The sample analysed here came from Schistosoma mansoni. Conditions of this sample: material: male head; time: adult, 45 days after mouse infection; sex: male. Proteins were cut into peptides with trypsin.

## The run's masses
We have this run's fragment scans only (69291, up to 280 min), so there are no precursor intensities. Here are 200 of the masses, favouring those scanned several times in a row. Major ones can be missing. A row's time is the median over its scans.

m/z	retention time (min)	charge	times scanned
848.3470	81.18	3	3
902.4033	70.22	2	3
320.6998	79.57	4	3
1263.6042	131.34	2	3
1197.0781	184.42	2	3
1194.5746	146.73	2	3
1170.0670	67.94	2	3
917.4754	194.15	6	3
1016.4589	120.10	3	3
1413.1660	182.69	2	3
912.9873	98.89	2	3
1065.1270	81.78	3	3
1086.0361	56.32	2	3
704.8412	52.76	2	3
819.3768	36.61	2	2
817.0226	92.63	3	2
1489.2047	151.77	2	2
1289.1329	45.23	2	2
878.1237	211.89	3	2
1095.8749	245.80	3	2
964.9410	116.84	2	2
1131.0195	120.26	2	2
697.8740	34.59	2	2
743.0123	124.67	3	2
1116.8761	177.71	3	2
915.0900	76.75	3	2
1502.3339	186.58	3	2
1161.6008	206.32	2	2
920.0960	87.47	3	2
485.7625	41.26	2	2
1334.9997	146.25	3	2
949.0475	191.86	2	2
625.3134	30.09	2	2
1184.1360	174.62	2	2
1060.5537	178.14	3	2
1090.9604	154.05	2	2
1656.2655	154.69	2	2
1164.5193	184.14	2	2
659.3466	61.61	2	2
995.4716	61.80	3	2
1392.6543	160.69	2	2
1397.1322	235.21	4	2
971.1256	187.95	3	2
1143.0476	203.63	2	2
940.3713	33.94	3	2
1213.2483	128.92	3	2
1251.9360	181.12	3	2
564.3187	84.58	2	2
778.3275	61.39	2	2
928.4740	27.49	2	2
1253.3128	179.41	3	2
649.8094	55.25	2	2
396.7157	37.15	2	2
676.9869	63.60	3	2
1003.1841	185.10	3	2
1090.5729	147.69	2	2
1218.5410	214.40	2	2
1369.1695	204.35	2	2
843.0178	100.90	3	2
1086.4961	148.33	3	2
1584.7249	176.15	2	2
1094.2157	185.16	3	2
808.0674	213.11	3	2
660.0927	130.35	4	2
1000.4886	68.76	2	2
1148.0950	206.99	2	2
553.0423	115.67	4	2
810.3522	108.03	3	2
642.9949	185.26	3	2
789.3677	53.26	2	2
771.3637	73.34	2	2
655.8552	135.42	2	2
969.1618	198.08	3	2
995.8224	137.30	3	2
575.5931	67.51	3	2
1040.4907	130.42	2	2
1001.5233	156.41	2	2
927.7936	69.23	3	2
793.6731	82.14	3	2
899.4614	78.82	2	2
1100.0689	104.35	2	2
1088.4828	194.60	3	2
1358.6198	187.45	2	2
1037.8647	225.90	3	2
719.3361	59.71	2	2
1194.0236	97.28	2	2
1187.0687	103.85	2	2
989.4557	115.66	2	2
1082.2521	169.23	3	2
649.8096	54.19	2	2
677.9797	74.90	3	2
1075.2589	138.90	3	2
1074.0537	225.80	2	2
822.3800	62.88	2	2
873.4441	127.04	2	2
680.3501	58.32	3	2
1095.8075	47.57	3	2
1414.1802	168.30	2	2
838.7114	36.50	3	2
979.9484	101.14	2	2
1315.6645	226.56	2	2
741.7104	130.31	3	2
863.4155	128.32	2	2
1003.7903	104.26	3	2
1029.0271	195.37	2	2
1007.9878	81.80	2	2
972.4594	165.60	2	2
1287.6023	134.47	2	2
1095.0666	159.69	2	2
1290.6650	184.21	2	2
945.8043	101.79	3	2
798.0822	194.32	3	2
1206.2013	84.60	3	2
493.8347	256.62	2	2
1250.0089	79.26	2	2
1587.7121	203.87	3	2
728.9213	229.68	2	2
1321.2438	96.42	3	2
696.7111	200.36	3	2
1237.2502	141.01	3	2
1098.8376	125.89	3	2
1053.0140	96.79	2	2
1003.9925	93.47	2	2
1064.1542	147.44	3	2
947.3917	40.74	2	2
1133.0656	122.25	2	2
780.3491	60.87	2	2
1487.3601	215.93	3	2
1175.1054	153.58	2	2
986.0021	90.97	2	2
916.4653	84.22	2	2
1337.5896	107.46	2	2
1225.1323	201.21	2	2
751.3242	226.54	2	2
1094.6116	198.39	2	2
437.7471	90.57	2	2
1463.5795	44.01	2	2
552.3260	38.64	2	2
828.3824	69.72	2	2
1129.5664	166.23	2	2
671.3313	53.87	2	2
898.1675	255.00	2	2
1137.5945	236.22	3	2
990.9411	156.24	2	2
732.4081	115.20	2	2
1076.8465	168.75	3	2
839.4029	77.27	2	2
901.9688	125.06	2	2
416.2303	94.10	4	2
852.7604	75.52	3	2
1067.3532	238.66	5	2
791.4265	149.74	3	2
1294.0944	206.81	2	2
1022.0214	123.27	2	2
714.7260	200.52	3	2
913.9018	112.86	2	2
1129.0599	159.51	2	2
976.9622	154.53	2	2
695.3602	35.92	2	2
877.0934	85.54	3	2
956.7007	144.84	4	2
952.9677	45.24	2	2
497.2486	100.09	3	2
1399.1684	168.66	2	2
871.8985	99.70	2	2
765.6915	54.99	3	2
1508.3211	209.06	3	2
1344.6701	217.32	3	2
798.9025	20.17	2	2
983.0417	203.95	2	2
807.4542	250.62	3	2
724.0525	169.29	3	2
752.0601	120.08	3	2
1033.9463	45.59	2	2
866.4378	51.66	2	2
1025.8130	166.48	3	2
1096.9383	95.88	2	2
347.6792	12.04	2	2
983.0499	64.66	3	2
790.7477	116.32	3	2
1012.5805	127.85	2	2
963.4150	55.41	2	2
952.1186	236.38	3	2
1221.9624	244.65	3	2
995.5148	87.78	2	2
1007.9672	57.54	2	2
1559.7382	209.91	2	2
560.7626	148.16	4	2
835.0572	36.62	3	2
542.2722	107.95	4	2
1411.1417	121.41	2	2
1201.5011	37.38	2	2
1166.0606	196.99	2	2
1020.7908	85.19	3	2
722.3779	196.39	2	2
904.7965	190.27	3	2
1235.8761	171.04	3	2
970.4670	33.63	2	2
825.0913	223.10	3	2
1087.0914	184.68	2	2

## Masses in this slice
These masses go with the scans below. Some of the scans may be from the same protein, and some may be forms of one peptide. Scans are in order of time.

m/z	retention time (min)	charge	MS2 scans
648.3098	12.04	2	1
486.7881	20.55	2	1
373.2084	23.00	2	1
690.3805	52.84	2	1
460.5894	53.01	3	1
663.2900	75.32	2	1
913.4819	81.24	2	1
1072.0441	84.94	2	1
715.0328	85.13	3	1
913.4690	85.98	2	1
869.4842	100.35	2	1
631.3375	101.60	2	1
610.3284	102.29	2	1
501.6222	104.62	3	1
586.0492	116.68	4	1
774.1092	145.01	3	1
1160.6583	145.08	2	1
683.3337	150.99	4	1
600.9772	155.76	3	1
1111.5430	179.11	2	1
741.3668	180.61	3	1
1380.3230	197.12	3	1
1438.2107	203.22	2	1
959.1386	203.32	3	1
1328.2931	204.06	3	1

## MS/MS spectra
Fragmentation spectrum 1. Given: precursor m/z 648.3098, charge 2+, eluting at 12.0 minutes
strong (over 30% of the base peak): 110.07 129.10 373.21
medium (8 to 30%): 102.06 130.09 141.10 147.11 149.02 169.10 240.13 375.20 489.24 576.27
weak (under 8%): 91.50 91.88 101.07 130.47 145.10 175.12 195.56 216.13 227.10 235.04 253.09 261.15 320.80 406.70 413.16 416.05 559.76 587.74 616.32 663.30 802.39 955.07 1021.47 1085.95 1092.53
Peptide candidates: not identified

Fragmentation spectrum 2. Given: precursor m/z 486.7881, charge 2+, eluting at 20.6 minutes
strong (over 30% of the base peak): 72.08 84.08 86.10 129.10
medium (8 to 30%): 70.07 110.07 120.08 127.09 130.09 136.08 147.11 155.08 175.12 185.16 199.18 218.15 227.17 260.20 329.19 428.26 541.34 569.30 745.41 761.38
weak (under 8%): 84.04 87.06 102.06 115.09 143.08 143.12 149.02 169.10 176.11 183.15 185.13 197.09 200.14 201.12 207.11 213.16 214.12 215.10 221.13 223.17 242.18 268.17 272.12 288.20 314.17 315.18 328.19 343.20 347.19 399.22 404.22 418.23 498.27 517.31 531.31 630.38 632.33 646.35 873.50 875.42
Peptide candidates:
#1 VKDVLAEAK | 0.99
From: thioredoxin-disulfide reductase (NADPH) (A0A3Q0KFL1)
Peak annotations: 72.08: immonium V | 84.04: immonium E-H2O | 84.08: immonium K-NH3 | 86.10: immonium L/I | 102.06: immonium E | 129.10: y1-H2O | 130.09: y1-NH3 | 147.11: y1 | 200.14: y2-H2O | 201.12: y2-NH3 | 218.15: y2 | 272.12: int AEA | 314.17: int LAE | 328.19: int DVL | 343.20: b3 | 347.19: y3 | 399.22: int DVLA | 418.23: y4 | 531.31: y5 | 630.38: y6 | 745.41: y7 | 873.50: y8

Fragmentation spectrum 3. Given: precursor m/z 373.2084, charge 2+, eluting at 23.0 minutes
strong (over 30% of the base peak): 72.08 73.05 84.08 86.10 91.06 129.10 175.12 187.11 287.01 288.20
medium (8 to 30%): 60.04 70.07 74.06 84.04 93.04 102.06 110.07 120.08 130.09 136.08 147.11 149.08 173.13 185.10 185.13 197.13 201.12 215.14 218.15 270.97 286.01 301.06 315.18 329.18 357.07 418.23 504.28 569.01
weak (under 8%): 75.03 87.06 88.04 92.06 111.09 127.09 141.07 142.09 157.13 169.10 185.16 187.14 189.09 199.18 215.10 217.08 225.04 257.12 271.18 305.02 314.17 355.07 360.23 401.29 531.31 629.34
Against scan 2, the neutral mass is about 227.16 Da lighter. Shared peaks include scan 2's y1, y2, y4 and y5.
Peptide candidates:
#1 DVLAEAK | 0.50
From: thioredoxin-disulfide reductase (NADPH) (A0A3Q0KFL1), if the peptide is right
Peak annotations: 72.08: immonium V | 84.04: immonium E-H2O | 84.08: immonium K-NH3 | 86.10: immonium L/I | 88.04: a1 | 102.06: immonium E | 129.10: y1-H2O | 130.09: y1-NH3 | 147.11: y1 | 187.11: a2 | 201.12: y2-NH3 | 215.10: b2 | 218.15: y2 | 314.17: int LAE | 329.18: y3-H2O | 418.23: y4 | 531.31: y5

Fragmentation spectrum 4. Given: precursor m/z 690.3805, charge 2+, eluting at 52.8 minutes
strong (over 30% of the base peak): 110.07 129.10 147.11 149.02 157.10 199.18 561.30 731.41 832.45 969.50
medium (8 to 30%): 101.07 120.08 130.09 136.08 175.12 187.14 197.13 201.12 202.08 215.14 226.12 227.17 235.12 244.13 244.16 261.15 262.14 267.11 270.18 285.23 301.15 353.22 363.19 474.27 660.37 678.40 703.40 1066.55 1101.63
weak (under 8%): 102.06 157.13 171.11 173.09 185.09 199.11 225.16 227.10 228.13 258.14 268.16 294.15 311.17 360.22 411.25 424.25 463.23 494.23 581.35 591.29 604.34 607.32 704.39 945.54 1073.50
Peptide candidates:
#1 LISPHEVQITDK | 0.99
From: thioredoxin-disulfide reductase (NADPH) (A0A3Q0KFL1)
Peak annotations: 101.07: immonium Q | 102.06: immonium E | 110.07: immonium H | 129.10: y1-H2O | 130.09: y1-NH3 | 147.11: y1 | 199.18: a2 | 227.17: b2 | 244.13: y2-H2O | 262.14: y2 | 363.19: y3 | 463.23: int PHEV | 494.23: int HEVQ | 591.29: int PHEVQ | 703.40: y6 | 832.45: y7 | 969.50: y8 | 1066.55: y9

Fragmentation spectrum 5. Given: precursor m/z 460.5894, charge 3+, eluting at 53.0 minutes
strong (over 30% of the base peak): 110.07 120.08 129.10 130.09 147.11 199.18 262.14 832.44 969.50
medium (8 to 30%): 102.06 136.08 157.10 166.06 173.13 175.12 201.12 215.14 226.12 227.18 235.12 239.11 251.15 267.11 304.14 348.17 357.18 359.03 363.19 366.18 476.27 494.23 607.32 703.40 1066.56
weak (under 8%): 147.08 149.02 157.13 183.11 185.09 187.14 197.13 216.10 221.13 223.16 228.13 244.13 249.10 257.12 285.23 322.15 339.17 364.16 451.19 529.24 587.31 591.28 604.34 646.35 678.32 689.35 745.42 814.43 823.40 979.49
Same neutral mass as scan 4, in a different charge state and at about the same time. Recurring here: that scan's b2, y1, y2, y3, y6, y7, y8 and y9.
Peptide candidates:
#1 LISPHEVQITDK | 0.99
From: thioredoxin-disulfide reductase (NADPH) (A0A3Q0KFL1)
Peak annotations: 102.06: immonium E | 110.07: immonium H | 129.10: y1-H2O | 130.09: y1-NH3 | 147.11: y1 | 157.10: int SP-CO | 173.13: int IS-CO | 183.11: int IS-H2O | 185.09: int SP | 187.14: int IT-CO | 197.13: int IT-H2O | 199.18: a2 | 201.12: int IS | 215.14: int IT | 227.18: b2 | 228.13: int VQ | 235.12: int PH | 239.11: int HE-CO | 244.13: y2-H2O | 249.10: int HE-H2O | 262.14: y2 | 267.11: int HE | 304.14: int SPH-H2O | 322.15: int SPH | 339.17: int EVQ-H2O | 348.17: int HEV-H2O | 357.18: int EVQ | 363.19: y3 | 364.16: int PHE | 366.18: int HEV | 451.19: int SPHE | 476.27: y4 | 494.23: int HEVQ | 587.31: y5-NH3 | 591.28: int PHEVQ | 604.34: y5 | 703.40: y6 | 814.43: y7-H2O | 832.44: y7 | 969.50: y8 | 1066.56: y9

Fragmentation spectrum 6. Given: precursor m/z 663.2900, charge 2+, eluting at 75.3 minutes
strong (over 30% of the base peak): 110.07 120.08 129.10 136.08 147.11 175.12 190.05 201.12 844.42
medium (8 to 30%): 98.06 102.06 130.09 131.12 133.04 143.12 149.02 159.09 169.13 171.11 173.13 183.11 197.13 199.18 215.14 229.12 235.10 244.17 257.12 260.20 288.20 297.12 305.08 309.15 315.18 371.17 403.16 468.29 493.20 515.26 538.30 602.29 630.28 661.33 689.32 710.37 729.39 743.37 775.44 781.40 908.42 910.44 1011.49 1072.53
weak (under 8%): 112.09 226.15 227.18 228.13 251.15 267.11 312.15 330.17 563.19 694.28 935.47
Peptide candidates:
#1 (ac)-M(ox)DITLDQM(ox)ER | 0.90
From: Dolichyl-diphosphooligosaccharide-protein glycosyltransferase subunit TMEM258 (A0A5K4F596)
Peak annotations: 102.06: immonium E | 112.09: immonium R-NH3 | 175.12: y1 | 190.05: b1 | 305.08: b2 | 515.26: y4-CH4SO | 630.28: y5-CH4SO | 694.28: y5 | 743.37: y6-CH4SO | 844.42: y7-CH4SO | 908.42: y7 | 1072.53: y9-CH4SO

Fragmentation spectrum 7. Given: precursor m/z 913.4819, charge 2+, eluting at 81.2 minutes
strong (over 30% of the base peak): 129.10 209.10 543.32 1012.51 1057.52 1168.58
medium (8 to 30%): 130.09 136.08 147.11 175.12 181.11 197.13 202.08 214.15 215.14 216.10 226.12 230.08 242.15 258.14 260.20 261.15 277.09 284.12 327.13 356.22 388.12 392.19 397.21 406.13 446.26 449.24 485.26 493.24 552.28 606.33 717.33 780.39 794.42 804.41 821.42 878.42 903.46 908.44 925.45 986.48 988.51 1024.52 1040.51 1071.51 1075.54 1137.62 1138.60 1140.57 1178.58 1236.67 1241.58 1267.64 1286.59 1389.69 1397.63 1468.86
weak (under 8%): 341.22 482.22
Peptide candidates:
#1 HATIELDQLSNGSAIQK isolated at M+1 | 0.80
From: thioredoxin-disulfide reductase (NADPH) (A0A3Q0KFL1), if the peptide is right
Peak annotations: 129.10: y1-H2O | 130.09: y1-NH3 | 147.11: y1 | 181.11: a2 | 209.10: b2 | 258.14: y2-NH3 | 552.28: b5 | 780.39: b7 | 804.41: y8 | 908.44: b8

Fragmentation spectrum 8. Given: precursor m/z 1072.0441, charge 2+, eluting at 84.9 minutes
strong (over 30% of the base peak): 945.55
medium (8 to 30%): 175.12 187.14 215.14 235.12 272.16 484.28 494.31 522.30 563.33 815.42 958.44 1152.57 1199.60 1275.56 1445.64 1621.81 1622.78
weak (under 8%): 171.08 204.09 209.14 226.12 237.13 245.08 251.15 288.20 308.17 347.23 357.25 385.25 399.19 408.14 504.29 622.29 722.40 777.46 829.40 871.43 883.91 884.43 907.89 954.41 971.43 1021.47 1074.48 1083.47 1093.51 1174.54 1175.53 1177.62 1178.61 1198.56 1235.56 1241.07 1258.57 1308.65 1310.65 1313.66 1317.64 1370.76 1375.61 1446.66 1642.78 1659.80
Peptide candidates:
#1 TIGIHPTC(cam)SETFTTLHVTK | 0.90
From: thioredoxin-disulfide reductase (NADPH) (A0A3Q0KFL1)
Peak annotations: 187.14: a2 | 215.14: b2 | 272.16: b3 | 347.23: y3 | 357.25: a4 | 385.25: b4 | 484.28: y4 | 494.31: a5 | 504.29: b5-H2O | 522.30: b5 | 1659.80: b15

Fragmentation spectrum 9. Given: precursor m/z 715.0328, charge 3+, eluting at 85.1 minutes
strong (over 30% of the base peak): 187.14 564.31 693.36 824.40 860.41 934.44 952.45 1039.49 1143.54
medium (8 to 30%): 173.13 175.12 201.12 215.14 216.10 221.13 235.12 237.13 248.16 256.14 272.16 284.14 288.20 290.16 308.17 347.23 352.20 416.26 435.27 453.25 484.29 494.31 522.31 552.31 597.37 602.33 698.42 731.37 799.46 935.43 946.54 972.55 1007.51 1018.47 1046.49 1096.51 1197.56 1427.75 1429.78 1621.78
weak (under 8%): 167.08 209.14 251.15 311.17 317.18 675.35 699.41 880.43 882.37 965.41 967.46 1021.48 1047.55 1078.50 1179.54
The same neutral mass as scan 8, in a different charge state and at about the same time. Recurring here: that scan's b2, b3, b5, y3 and y4.
Peptide candidates:
#1 TIGIHPTC(cam)SETFTTLHVTK | 0.99
From: thioredoxin-disulfide reductase (NADPH) (A0A3Q0KFL1)
Peak annotations: 187.14: a2 | 215.14: b2 | 248.16: y2 | 272.16: b3 | 308.17: int GIH | 347.23: y3 | 352.20: int TLH | 453.25: int TTLH | 484.29: y4 | 494.31: a5 | 522.31: b5 | 597.37: y5 | 698.42: y6 | 799.46: y7 | 880.43: b8 | 946.54: y8 | 967.46: b9 | 1078.50: b10-H2O | 1096.51: b10 | 1179.54: b11-H2O | 1197.56: b11 | 1621.78: y14

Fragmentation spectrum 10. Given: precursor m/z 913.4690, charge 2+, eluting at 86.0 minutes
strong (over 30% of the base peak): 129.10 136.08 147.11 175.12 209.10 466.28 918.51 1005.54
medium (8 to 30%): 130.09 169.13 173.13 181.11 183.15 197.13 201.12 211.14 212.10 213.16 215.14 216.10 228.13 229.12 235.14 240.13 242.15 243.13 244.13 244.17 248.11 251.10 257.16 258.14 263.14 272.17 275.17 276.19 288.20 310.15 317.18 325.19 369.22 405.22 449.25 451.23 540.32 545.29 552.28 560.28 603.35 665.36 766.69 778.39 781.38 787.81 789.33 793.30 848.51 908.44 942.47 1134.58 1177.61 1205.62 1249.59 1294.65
Peptide candidates:
#1 HATIELDQLSN(deam)GSAIQK | 0.90
From: thioredoxin-disulfide reductase (NADPH) (A0A3Q0KFL1)
Peak annotations: 129.10: y1-H2O | 130.09: y1-NH3 | 147.11: y1 | 181.11: a2 | 209.10: b2 | 216.10: int GSA | 257.16: y2-H2O | 258.14: y2-NH3 | 275.17: y2 | 310.15: b3 | 405.22: b4-H2O | 451.23: y9-NH3++ | 552.28: b5 | 603.35: y6 | 665.36: b6 | 908.44: b8

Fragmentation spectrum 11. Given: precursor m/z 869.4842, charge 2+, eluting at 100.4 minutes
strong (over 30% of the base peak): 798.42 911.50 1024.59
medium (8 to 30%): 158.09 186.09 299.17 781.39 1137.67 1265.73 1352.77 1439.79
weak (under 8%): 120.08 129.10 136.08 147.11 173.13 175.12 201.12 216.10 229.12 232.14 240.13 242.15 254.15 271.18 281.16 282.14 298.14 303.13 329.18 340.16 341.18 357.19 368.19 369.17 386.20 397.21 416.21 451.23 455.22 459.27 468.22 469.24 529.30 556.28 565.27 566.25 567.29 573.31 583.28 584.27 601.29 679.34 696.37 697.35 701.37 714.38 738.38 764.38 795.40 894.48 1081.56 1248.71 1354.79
Peptide candidates:
#1 NALSSQIIIPQNQVGR | 0.99
From: Rab GDP dissociation inhibitor (G4VC25)
Peak annotations: 158.09: a2 | 173.13: int LS-CO | 175.12: y1 | 186.09: b2 | 201.12: int LS | 216.10: int SQ | 232.14: y2 | 242.15: int QI | 271.18: a3 | 281.16: b3-H2O | 282.14: b3-NH3 | 299.17: b3 | 303.13: int SSQ | 329.18: int SQI | 340.16: int PQN | 368.19: b4-H2O | 369.17: b4-NH3 | 386.20: b4 | 416.21: int LSSQ | 455.22: b5-H2O | 459.27: y4 | 468.22: int PQNQ | 556.28: y5-NH3 | 567.29: int PQNQV | 573.31: y5 | 583.28: b6-H2O | 584.27: b6-NH3 | 601.29: b6 | 696.37: b7-H2O | 697.35: b7-NH3 | 701.37: y6 | 714.38: b7 | 781.39: y7-NH3 | 798.42: y7 | 894.48: y8-NH3 | 911.50: y8 | 1024.59: y9 | 1137.67: y10 | 1248.71: y11-NH3 | 1265.73: y11 | 1352.77: y12 | 1439.79: y13

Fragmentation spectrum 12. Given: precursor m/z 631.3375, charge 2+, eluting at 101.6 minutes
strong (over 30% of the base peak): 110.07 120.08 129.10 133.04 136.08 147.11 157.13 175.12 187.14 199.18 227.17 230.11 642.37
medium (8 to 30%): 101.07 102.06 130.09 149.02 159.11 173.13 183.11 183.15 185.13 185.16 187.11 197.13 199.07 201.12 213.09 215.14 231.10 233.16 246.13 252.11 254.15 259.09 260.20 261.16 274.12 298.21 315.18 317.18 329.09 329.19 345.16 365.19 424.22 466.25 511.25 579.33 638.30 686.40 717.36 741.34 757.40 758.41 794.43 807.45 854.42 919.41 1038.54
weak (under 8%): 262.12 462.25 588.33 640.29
Peptide candidates: no confident match

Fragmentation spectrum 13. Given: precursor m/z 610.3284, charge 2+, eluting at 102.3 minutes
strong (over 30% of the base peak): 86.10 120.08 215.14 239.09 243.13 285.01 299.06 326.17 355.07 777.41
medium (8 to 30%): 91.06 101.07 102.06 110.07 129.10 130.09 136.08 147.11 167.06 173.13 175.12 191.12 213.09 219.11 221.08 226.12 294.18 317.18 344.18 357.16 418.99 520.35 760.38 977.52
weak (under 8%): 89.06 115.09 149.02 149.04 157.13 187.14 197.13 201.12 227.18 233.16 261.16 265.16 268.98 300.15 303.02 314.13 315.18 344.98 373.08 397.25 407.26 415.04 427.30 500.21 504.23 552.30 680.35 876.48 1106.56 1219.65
Peptide candidates:
#1 IETVPQMFVR | 0.99
From: thioredoxin-disulfide reductase (NADPH) (A0A3Q0KFL1)
Peak annotations: 86.10: immonium L/I | 101.07: immonium Q | 102.06: immonium E | 120.08: immonium F | 173.13: int TV-CO | 175.12: y1 | 197.13: int VP | 201.12: int TV | 215.14: a2 | 226.12: int PQ | 243.13: b2 | 326.17: b3-H2O | 344.18: b3 | 357.16: int PQM | 504.23: int PQMF | 552.30: y4 | 680.35: y5 | 760.38: y6-NH3 | 777.41: y6 | 876.48: y7 | 977.52: y8 | 1106.56: y9 | 1219.65: prec

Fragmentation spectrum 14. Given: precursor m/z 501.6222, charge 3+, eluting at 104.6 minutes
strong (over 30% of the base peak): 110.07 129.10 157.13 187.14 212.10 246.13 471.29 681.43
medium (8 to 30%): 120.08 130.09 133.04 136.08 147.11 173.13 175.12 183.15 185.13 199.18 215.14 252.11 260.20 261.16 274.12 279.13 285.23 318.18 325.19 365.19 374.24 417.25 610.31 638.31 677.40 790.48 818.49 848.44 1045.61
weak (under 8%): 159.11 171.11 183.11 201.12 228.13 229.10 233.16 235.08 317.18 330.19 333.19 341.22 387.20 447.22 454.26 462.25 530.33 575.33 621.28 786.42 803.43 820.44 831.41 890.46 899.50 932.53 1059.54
Peptide candidates:
#1 AIC(cam)ILNHPIPNIK | 0.99
From: Rab GDP dissociation inhibitor (G4VC25)
Peak annotations: 110.07: immonium H | 129.10: y1-H2O | 130.09: y1-NH3 | 133.04: immonium C(cam) | 147.11: y1 | 157.13: a2 | 185.13: b2 | 260.20: y2 | 325.19: int IPN | 341.22: y6++ | 365.19: int LNH | 374.24: y3 | 387.20: int IC(cam)I | 462.25: int LNHP | 471.29: y4 | 681.43: y6 | 818.49: y7 | 932.53: y8 | 1045.61: y9

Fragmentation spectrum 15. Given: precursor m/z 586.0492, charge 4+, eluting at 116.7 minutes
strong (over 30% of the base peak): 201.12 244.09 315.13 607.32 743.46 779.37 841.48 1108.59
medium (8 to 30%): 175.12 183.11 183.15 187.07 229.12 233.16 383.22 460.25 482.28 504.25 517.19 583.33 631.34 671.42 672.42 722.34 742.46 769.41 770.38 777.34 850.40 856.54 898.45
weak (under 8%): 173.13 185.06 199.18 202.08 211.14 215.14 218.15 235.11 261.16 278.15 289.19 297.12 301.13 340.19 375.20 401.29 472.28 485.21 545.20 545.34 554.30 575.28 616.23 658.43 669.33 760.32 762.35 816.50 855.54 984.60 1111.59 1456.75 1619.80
Peptide candidates:
#1 DIEVYHSNFKPLEWTVAHR | 0.90
From: thioredoxin-disulfide reductase (NADPH) (A0A3Q0KFL1)
Peak annotations: 175.12: y1 | 201.12: a2 | 229.12: b2 | 340.19: int PLE | 383.22: y3 | 482.28: y4 | 583.33: y5 | 769.41: y6 | 898.45: y7 | 1108.59: y9

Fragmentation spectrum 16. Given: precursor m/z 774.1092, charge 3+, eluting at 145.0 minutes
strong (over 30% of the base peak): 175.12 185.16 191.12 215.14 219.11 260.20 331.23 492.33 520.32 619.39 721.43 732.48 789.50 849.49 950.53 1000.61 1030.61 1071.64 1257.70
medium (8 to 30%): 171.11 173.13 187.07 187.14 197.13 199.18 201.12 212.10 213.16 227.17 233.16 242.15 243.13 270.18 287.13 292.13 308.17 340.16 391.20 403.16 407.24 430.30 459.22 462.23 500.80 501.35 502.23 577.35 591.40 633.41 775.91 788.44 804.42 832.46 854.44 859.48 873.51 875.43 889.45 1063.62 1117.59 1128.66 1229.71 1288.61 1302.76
Peptide candidates:
#1 VLGLHVLGPNAGEITQGYAVAIK | 0.99
From: thioredoxin-disulfide reductase (NADPH) (A0A3Q0KFL1)
Peak annotations: 171.11: int LG | 185.16: a2 | 187.07: int GE | 187.14: int IT-CO | 197.13: int IT-H2O | 212.10: int PN | 213.16: b2 | 215.14: int IT | 242.15: int AVA | 243.13: int EI | 260.20: y2 | 270.18: b3 | 287.13: int TQG | 292.13: int GYA | 308.17: int GLH | 331.23: y3 | 391.20: int GYAV | 407.24: int GLHV | 430.30: y4 | 492.33: a5 | 500.80: b10++ | 501.35: y5 | 520.32: b5 | 591.40: a6 | 619.39: b6 | 721.43: y7 | 732.48: b7 | 789.50: b8 | 832.46: y8-NH3 | 849.49: y8 | 950.53: y9 | 1000.61: b10 | 1063.62: y10 | 1071.64: b11 | 1128.66: b12 | 1229.71: a13 | 1257.70: b13

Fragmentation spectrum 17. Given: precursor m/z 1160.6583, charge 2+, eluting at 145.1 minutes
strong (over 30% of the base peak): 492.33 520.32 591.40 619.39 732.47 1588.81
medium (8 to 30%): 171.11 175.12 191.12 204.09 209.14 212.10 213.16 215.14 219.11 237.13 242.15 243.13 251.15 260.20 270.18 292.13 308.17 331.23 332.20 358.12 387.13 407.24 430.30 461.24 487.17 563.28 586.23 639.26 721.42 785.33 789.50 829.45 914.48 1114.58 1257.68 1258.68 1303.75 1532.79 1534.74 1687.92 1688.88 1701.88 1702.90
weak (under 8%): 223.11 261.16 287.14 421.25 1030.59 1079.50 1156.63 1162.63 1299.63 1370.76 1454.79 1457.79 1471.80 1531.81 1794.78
Same neutral mass as scan 16, at another charge and at about the same time. The peaks in common include that scan's b6, b7, b8, b13, y2, y3, y4 and y7.
Peptide candidates:
#1 VLGLHVLGPNAGEITQGYAVAIK | 0.99
From: thioredoxin-disulfide reductase (NADPH) (A0A3Q0KFL1)
Peak annotations: 213.16: b2 | 242.15: int AVA | 260.20: y2 | 270.18: b3 | 287.14: int TQG | 292.13: int GYA | 308.17: int GLH | 331.23: y3 | 407.24: int GLHV | 421.25: int LGLH | 430.30: y4 | 492.33: a5 | 520.32: b5 | 591.40: a6 | 619.39: b6 | 721.42: y7 | 732.47: b7 | 789.50: b8 | 1257.68: b13 | 1370.76: b14 | 1454.79: b15-NH3 | 1531.81: y15 | 1588.81: y16

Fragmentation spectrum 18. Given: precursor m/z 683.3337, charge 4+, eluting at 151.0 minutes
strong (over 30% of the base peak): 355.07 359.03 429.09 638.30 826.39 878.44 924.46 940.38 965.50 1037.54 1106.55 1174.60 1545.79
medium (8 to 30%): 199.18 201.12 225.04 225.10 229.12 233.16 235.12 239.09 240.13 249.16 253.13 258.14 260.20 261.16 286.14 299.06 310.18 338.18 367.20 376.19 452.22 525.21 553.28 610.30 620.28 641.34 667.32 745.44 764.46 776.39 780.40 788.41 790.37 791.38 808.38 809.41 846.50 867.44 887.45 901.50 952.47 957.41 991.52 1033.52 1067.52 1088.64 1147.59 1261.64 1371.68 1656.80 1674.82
Peptide candidates:
#1 ISHNWSTMVEGVQSHIGSLNWGYK | 0.99
From: thioredoxin-disulfide reductase (NADPH) (A0A3Q0KFL1)
Peak annotations: 201.12: b2 | 225.10: int SH | 229.12: int VE | 240.13: int IGS-H2O | 258.14: int IGS | 286.14: int VEG | 310.18: y2 | 338.18: b3 | 367.20: y3 | 452.22: b4 | 553.28: y4 | 638.30: b5 | 667.32: y5 | 780.40: y6 | 808.38: b7-H2O | 826.39: b7 | 867.44: y7 | 878.44: y16-H2O++ | 887.45: y16++ | 924.46: y8 | 940.38: b8-NH3 | 957.41: b8 | 1037.54: y9 | 1174.60: y10 | 1261.64: y11 | 1371.68: y12-H2O | 1545.79: y14 | 1656.80: y15-H2O | 1674.82: y15

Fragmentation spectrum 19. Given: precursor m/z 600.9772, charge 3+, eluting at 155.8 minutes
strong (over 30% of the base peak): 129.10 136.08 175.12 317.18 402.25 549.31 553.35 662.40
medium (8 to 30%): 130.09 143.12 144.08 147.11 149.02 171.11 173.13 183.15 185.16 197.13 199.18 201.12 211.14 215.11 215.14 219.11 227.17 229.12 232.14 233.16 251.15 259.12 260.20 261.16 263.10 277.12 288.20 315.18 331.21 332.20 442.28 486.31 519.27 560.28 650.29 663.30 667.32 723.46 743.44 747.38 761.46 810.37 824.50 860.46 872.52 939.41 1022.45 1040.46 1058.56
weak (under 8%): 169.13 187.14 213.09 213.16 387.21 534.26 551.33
Peptide candidates:
#1 KFEEEFETVIFAVGR | 0.99
From: thioredoxin-disulfide reductase (NADPH) (A0A3Q0KFL1)
Peak annotations: 175.12: y1 | 215.11: y2-NH3 | 232.14: y2 | 331.21: y3 | 387.21: b3-H2O | 402.25: y4 | 534.26: b4 | 549.31: y5 | 662.40: y6 | 663.30: b5 | 761.46: y7 | 810.37: b6 | 939.41: b7 | 1022.45: b8-H2O | 1040.46: b8

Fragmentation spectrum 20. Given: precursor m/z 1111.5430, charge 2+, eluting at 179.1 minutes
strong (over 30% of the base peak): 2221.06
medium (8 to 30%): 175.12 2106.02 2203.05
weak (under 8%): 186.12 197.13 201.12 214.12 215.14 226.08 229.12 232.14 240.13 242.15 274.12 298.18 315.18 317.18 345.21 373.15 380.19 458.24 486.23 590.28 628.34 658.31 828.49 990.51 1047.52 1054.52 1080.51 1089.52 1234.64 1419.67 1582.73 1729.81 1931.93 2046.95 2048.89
Peptide candidates:
#1 IEHIFYSVADLFEPVDDGR | 0.90
From: Rab GDP dissociation inhibitor (G4VC25)
Peak annotations: 175.12: y1 | 215.14: a2 | 232.14: y2 | 380.19: b3 | 658.31: y6 | 1047.52: y9 | 1419.67: y13 | 1582.73: y14 | 1729.81: y15

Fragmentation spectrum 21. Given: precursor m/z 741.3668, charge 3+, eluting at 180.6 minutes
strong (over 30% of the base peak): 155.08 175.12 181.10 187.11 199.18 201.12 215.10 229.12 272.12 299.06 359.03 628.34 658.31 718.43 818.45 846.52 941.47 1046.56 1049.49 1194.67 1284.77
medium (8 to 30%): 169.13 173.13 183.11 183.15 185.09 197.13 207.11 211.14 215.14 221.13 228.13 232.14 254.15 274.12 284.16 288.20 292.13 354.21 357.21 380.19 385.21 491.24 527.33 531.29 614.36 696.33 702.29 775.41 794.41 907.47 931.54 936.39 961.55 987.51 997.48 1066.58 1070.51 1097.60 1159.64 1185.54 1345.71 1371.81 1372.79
Same neutral mass as scan 20, in a different charge state, but 2 min later. Recurring here: that scan's b3, y1, y2 and y6.
Peptide candidates:
#1 IEHIFYSVADLFEPVDDGR | 0.60
From: Rab GDP dissociation inhibitor (G4VC25), if the peptide is right
Peak annotations: 175.12: y1 | 215.14: a2 | 232.14: y2 | 380.19: b3 | 658.31: y6

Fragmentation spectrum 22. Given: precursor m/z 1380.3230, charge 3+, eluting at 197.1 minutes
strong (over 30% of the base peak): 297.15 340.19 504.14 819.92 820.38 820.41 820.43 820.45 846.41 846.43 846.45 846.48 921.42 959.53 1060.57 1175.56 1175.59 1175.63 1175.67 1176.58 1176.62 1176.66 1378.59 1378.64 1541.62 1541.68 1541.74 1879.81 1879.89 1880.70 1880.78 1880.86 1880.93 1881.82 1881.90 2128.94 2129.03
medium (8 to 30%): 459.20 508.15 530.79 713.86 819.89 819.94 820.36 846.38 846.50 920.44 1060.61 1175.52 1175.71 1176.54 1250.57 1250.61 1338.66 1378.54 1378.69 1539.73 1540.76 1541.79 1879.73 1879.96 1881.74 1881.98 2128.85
Peptide candidates:
#1 RLFAGATELTDYSNVATTVFTPLEYGAC(cam)GLSEEDAIEK | 0.90
From: thioredoxin-disulfide reductase (NADPH) (A0A3Q0KFL1)
Peak annotations: 340.19: int PLE | 530.79: b10++ | 819.92: b15++ | 846.43: b16-H2O++ | 846.45: b8 | 959.53: b9 | 1060.57: b10 | 1175.59: b11 | 1250.57: y11 | 1338.66: b12 | 1378.64: y13 | 1539.73: b14 | 1541.68: y14 | 1880.86: y17 | 2128.94: y19

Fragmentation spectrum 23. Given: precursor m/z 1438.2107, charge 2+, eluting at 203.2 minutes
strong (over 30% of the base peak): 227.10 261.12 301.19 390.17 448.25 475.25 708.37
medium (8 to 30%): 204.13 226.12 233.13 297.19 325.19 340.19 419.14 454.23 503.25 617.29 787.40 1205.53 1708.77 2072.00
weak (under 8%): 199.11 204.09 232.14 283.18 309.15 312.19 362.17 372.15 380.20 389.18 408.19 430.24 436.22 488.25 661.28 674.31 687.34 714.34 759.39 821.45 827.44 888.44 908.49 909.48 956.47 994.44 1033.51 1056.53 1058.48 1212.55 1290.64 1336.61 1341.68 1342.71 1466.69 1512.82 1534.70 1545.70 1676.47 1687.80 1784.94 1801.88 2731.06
Peptide candidates:
#1 YPEIPGAVEYGITSDDLFSLPYFPGK | 0.90
From: thioredoxin-disulfide reductase (NADPH) (A0A3Q0KFL1)
Peak annotations: 199.11: int PE-CO | 204.13: y2 | 226.12: int PGA | 227.10: int PE | 233.13: a2 | 261.12: b2 | 283.18: y3-H2O | 301.19: y3 | 325.19: int PGAV | 340.19: int PEI | 362.17: a3 | 372.15: b3-H2O | 390.17: b3 | 408.19: int PYF | 419.14: int TSDD | 430.24: y4-H2O | 448.25: y4 | 454.23: int PGAVE | 475.25: a4 | 503.25: b4 | 617.29: int PGAVEY | 708.37: y6 | 821.45: y7 | 827.44: b8 | 908.49: y8 | 956.47: b9

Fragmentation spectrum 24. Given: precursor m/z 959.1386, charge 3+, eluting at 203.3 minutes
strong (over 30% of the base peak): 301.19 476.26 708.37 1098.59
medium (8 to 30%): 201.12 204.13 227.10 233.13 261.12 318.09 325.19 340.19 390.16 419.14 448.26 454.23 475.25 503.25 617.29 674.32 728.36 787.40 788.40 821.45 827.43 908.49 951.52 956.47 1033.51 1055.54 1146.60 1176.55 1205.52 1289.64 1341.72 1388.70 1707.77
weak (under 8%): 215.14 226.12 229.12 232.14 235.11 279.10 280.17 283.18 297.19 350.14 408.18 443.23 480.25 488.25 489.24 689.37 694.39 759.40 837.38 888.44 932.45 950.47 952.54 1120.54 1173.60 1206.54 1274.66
Same neutral mass as scan 23, in a different charge state and at about the same time. The peaks in common include that scan's b8, b9, y2, y3, y4, y6, y7 and y8.
Peptide candidates:
#1 YPEIPGAVEYGITSDDLFSLPYFPGK | 0.99
From: thioredoxin-disulfide reductase (NADPH) (A0A3Q0KFL1)
Peak annotations: 201.12: int SL | 204.13: y2 | 215.14: int IT | 226.12: int PGA | 227.10: int PE | 229.12: int VE | 233.13: a2 | 235.11: int FS | 261.12: b2 | 283.18: y3-H2O | 301.19: y3 | 318.09: int SDD | 325.19: int PGAV | 340.19: int PEI | 350.14: int EYG | 390.16: b3 | 419.14: int TSDD | 448.26: y4 | 454.23: int PGAVE | 475.25: a4 | 503.25: b4 | 617.29: int PGAVEY | 708.37: y6 | 728.36: b7 | 821.45: y7 | 827.43: b8 | 908.49: y8 | 956.47: b9 | 1055.54: y9 | 1176.55: b11 | 1289.64: b12 | 1707.77: b16

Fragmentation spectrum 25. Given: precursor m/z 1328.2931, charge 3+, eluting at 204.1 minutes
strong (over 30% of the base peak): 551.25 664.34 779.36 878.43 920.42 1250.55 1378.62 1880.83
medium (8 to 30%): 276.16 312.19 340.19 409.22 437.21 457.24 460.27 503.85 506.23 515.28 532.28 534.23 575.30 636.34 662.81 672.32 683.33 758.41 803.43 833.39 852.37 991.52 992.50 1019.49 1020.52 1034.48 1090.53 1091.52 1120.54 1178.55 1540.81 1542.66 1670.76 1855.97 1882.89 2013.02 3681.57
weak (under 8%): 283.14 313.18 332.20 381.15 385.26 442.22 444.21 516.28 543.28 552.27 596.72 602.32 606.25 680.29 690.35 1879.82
Compared with scan 22, this peptide measures about 156.09 Da lighter. The peaks in common include scan 22's y11, y13 and y17. Moved by the same mass: scan 22's b8 to 690.35 (b7 here), b9 to 803.43 (b8 here), b11 to 1019.49 (b10 here).
Peptide candidates:
#1 LFAGATELTDYSNVATTVFTPLEYGAC(cam)GLSEEDAIEK | 0.90
From: thioredoxin-disulfide reductase (NADPH) (A0A3Q0KFL1)
Peak annotations: 276.16: y2 | 312.19: int TPL | 332.20: b3 | 340.19: int PLE | 460.27: y4 | 543.28: b6-H2O | 575.30: y5 | 690.35: b7 | 803.43: b8 | 833.39: y7 | 920.42: y8 | 1019.49: b10 | 1090.53: y10 | 1250.55: y11 | 1378.62: y13 | 1880.83: y17

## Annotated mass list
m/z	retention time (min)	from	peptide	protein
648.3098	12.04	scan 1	unknown	-
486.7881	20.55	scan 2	VKDVLAEAK	thioredoxin-disulfide reductase (NADPH) (A0A3Q0KFL1)
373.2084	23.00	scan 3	DVLAEAK (uncertain)	thioredoxin-disulfide reductase (NADPH) (A0A3Q0KFL1), if the peptide is right
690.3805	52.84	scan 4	LISPHEVQITDK	thioredoxin-disulfide reductase (NADPH) (A0A3Q0KFL1)
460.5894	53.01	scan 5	LISPHEVQITDK	thioredoxin-disulfide reductase (NADPH) (A0A3Q0KFL1)
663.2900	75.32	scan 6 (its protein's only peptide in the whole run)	(ac)-M(ox)DITLDQM(ox)ER	Dolichyl-diphosphooligosaccharide-protein glycosyltransferase subunit TMEM258 (A0A5K4F596) (rests on one peptide)
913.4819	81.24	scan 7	HATIELDQLSNGSAIQK isolated at M+1 (uncertain)	thioredoxin-disulfide reductase (NADPH) (A0A3Q0KFL1), if the peptide is right
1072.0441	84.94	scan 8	TIGIHPTC(cam)SETFTTLHVTK	thioredoxin-disulfide reductase (NADPH) (A0A3Q0KFL1)
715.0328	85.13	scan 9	TIGIHPTC(cam)SETFTTLHVTK	thioredoxin-disulfide reductase (NADPH) (A0A3Q0KFL1)
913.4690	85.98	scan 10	HATIELDQLSN(deam)GSAIQK	thioredoxin-disulfide reductase (NADPH) (A0A3Q0KFL1)
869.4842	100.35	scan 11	NALSSQIIIPQNQVGR	Rab GDP dissociation inhibitor (G4VC25)
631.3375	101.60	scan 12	unknown	-
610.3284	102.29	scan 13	IETVPQMFVR	thioredoxin-disulfide reductase (NADPH) (A0A3Q0KFL1)
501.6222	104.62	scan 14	AIC(cam)ILNHPIPNIK	Rab GDP dissociation inhibitor (G4VC25)
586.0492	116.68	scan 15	DIEVYHSNFKPLEWTVAHR	thioredoxin-disulfide reductase (NADPH) (A0A3Q0KFL1)
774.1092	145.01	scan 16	VLGLHVLGPNAGEITQGYAVAIK	thioredoxin-disulfide reductase (NADPH) (A0A3Q0KFL1)
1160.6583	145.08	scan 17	VLGLHVLGPNAGEITQGYAVAIK	thioredoxin-disulfide reductase (NADPH) (A0A3Q0KFL1)
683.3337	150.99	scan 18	ISHNWSTMVEGVQSHIGSLNWGYK	thioredoxin-disulfide reductase (NADPH) (A0A3Q0KFL1)
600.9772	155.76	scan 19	KFEEEFETVIFAVGR	thioredoxin-disulfide reductase (NADPH) (A0A3Q0KFL1)
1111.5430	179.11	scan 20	IEHIFYSVADLFEPVDDGR	Rab GDP dissociation inhibitor (G4VC25)
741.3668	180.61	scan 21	IEHIFYSVADLFEPVDDGR (uncertain)	Rab GDP dissociation inhibitor (G4VC25), if the peptide is right
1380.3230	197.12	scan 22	RLFAGATELTDYSNVATTVFTPLEYGAC(cam)GLSEEDAIEK	thioredoxin-disulfide reductase (NADPH) (A0A3Q0KFL1)
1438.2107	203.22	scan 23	YPEIPGAVEYGITSDDLFSLPYFPGK	thioredoxin-disulfide reductase (NADPH) (A0A3Q0KFL1)
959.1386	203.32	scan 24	YPEIPGAVEYGITSDDLFSLPYFPGK	thioredoxin-disulfide reductase (NADPH) (A0A3Q0KFL1)
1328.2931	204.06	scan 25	LFAGATELTDYSNVATTVFTPLEYGAC(cam)GLSEEDAIEK	thioredoxin-disulfide reductase (NADPH) (A0A3Q0KFL1)

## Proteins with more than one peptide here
- Scans 2, 4, 5, 8, 9, 10, 13, 15, 16, 17, 18, 19, 22, 23, 24 and 25: 12 peptides of thioredoxin-disulfide reductase (NADPH) (A0A3Q0KFL1). These scans cover residues 68-76, 79-95, 103-112, 224-247, 264-275, 297-322, 413-427, 489-526, 531-549, 568-590 and 601-619 of its 630 residues. Scans 3 and 7 may belong here too.
- Scans 11, 14 and 20: 3 peptides of Rab GDP dissociation inhibitor (G4VC25). These scans cover residues 305-333 and 381-399 of its 447 residues. Scan 21 may belong here too.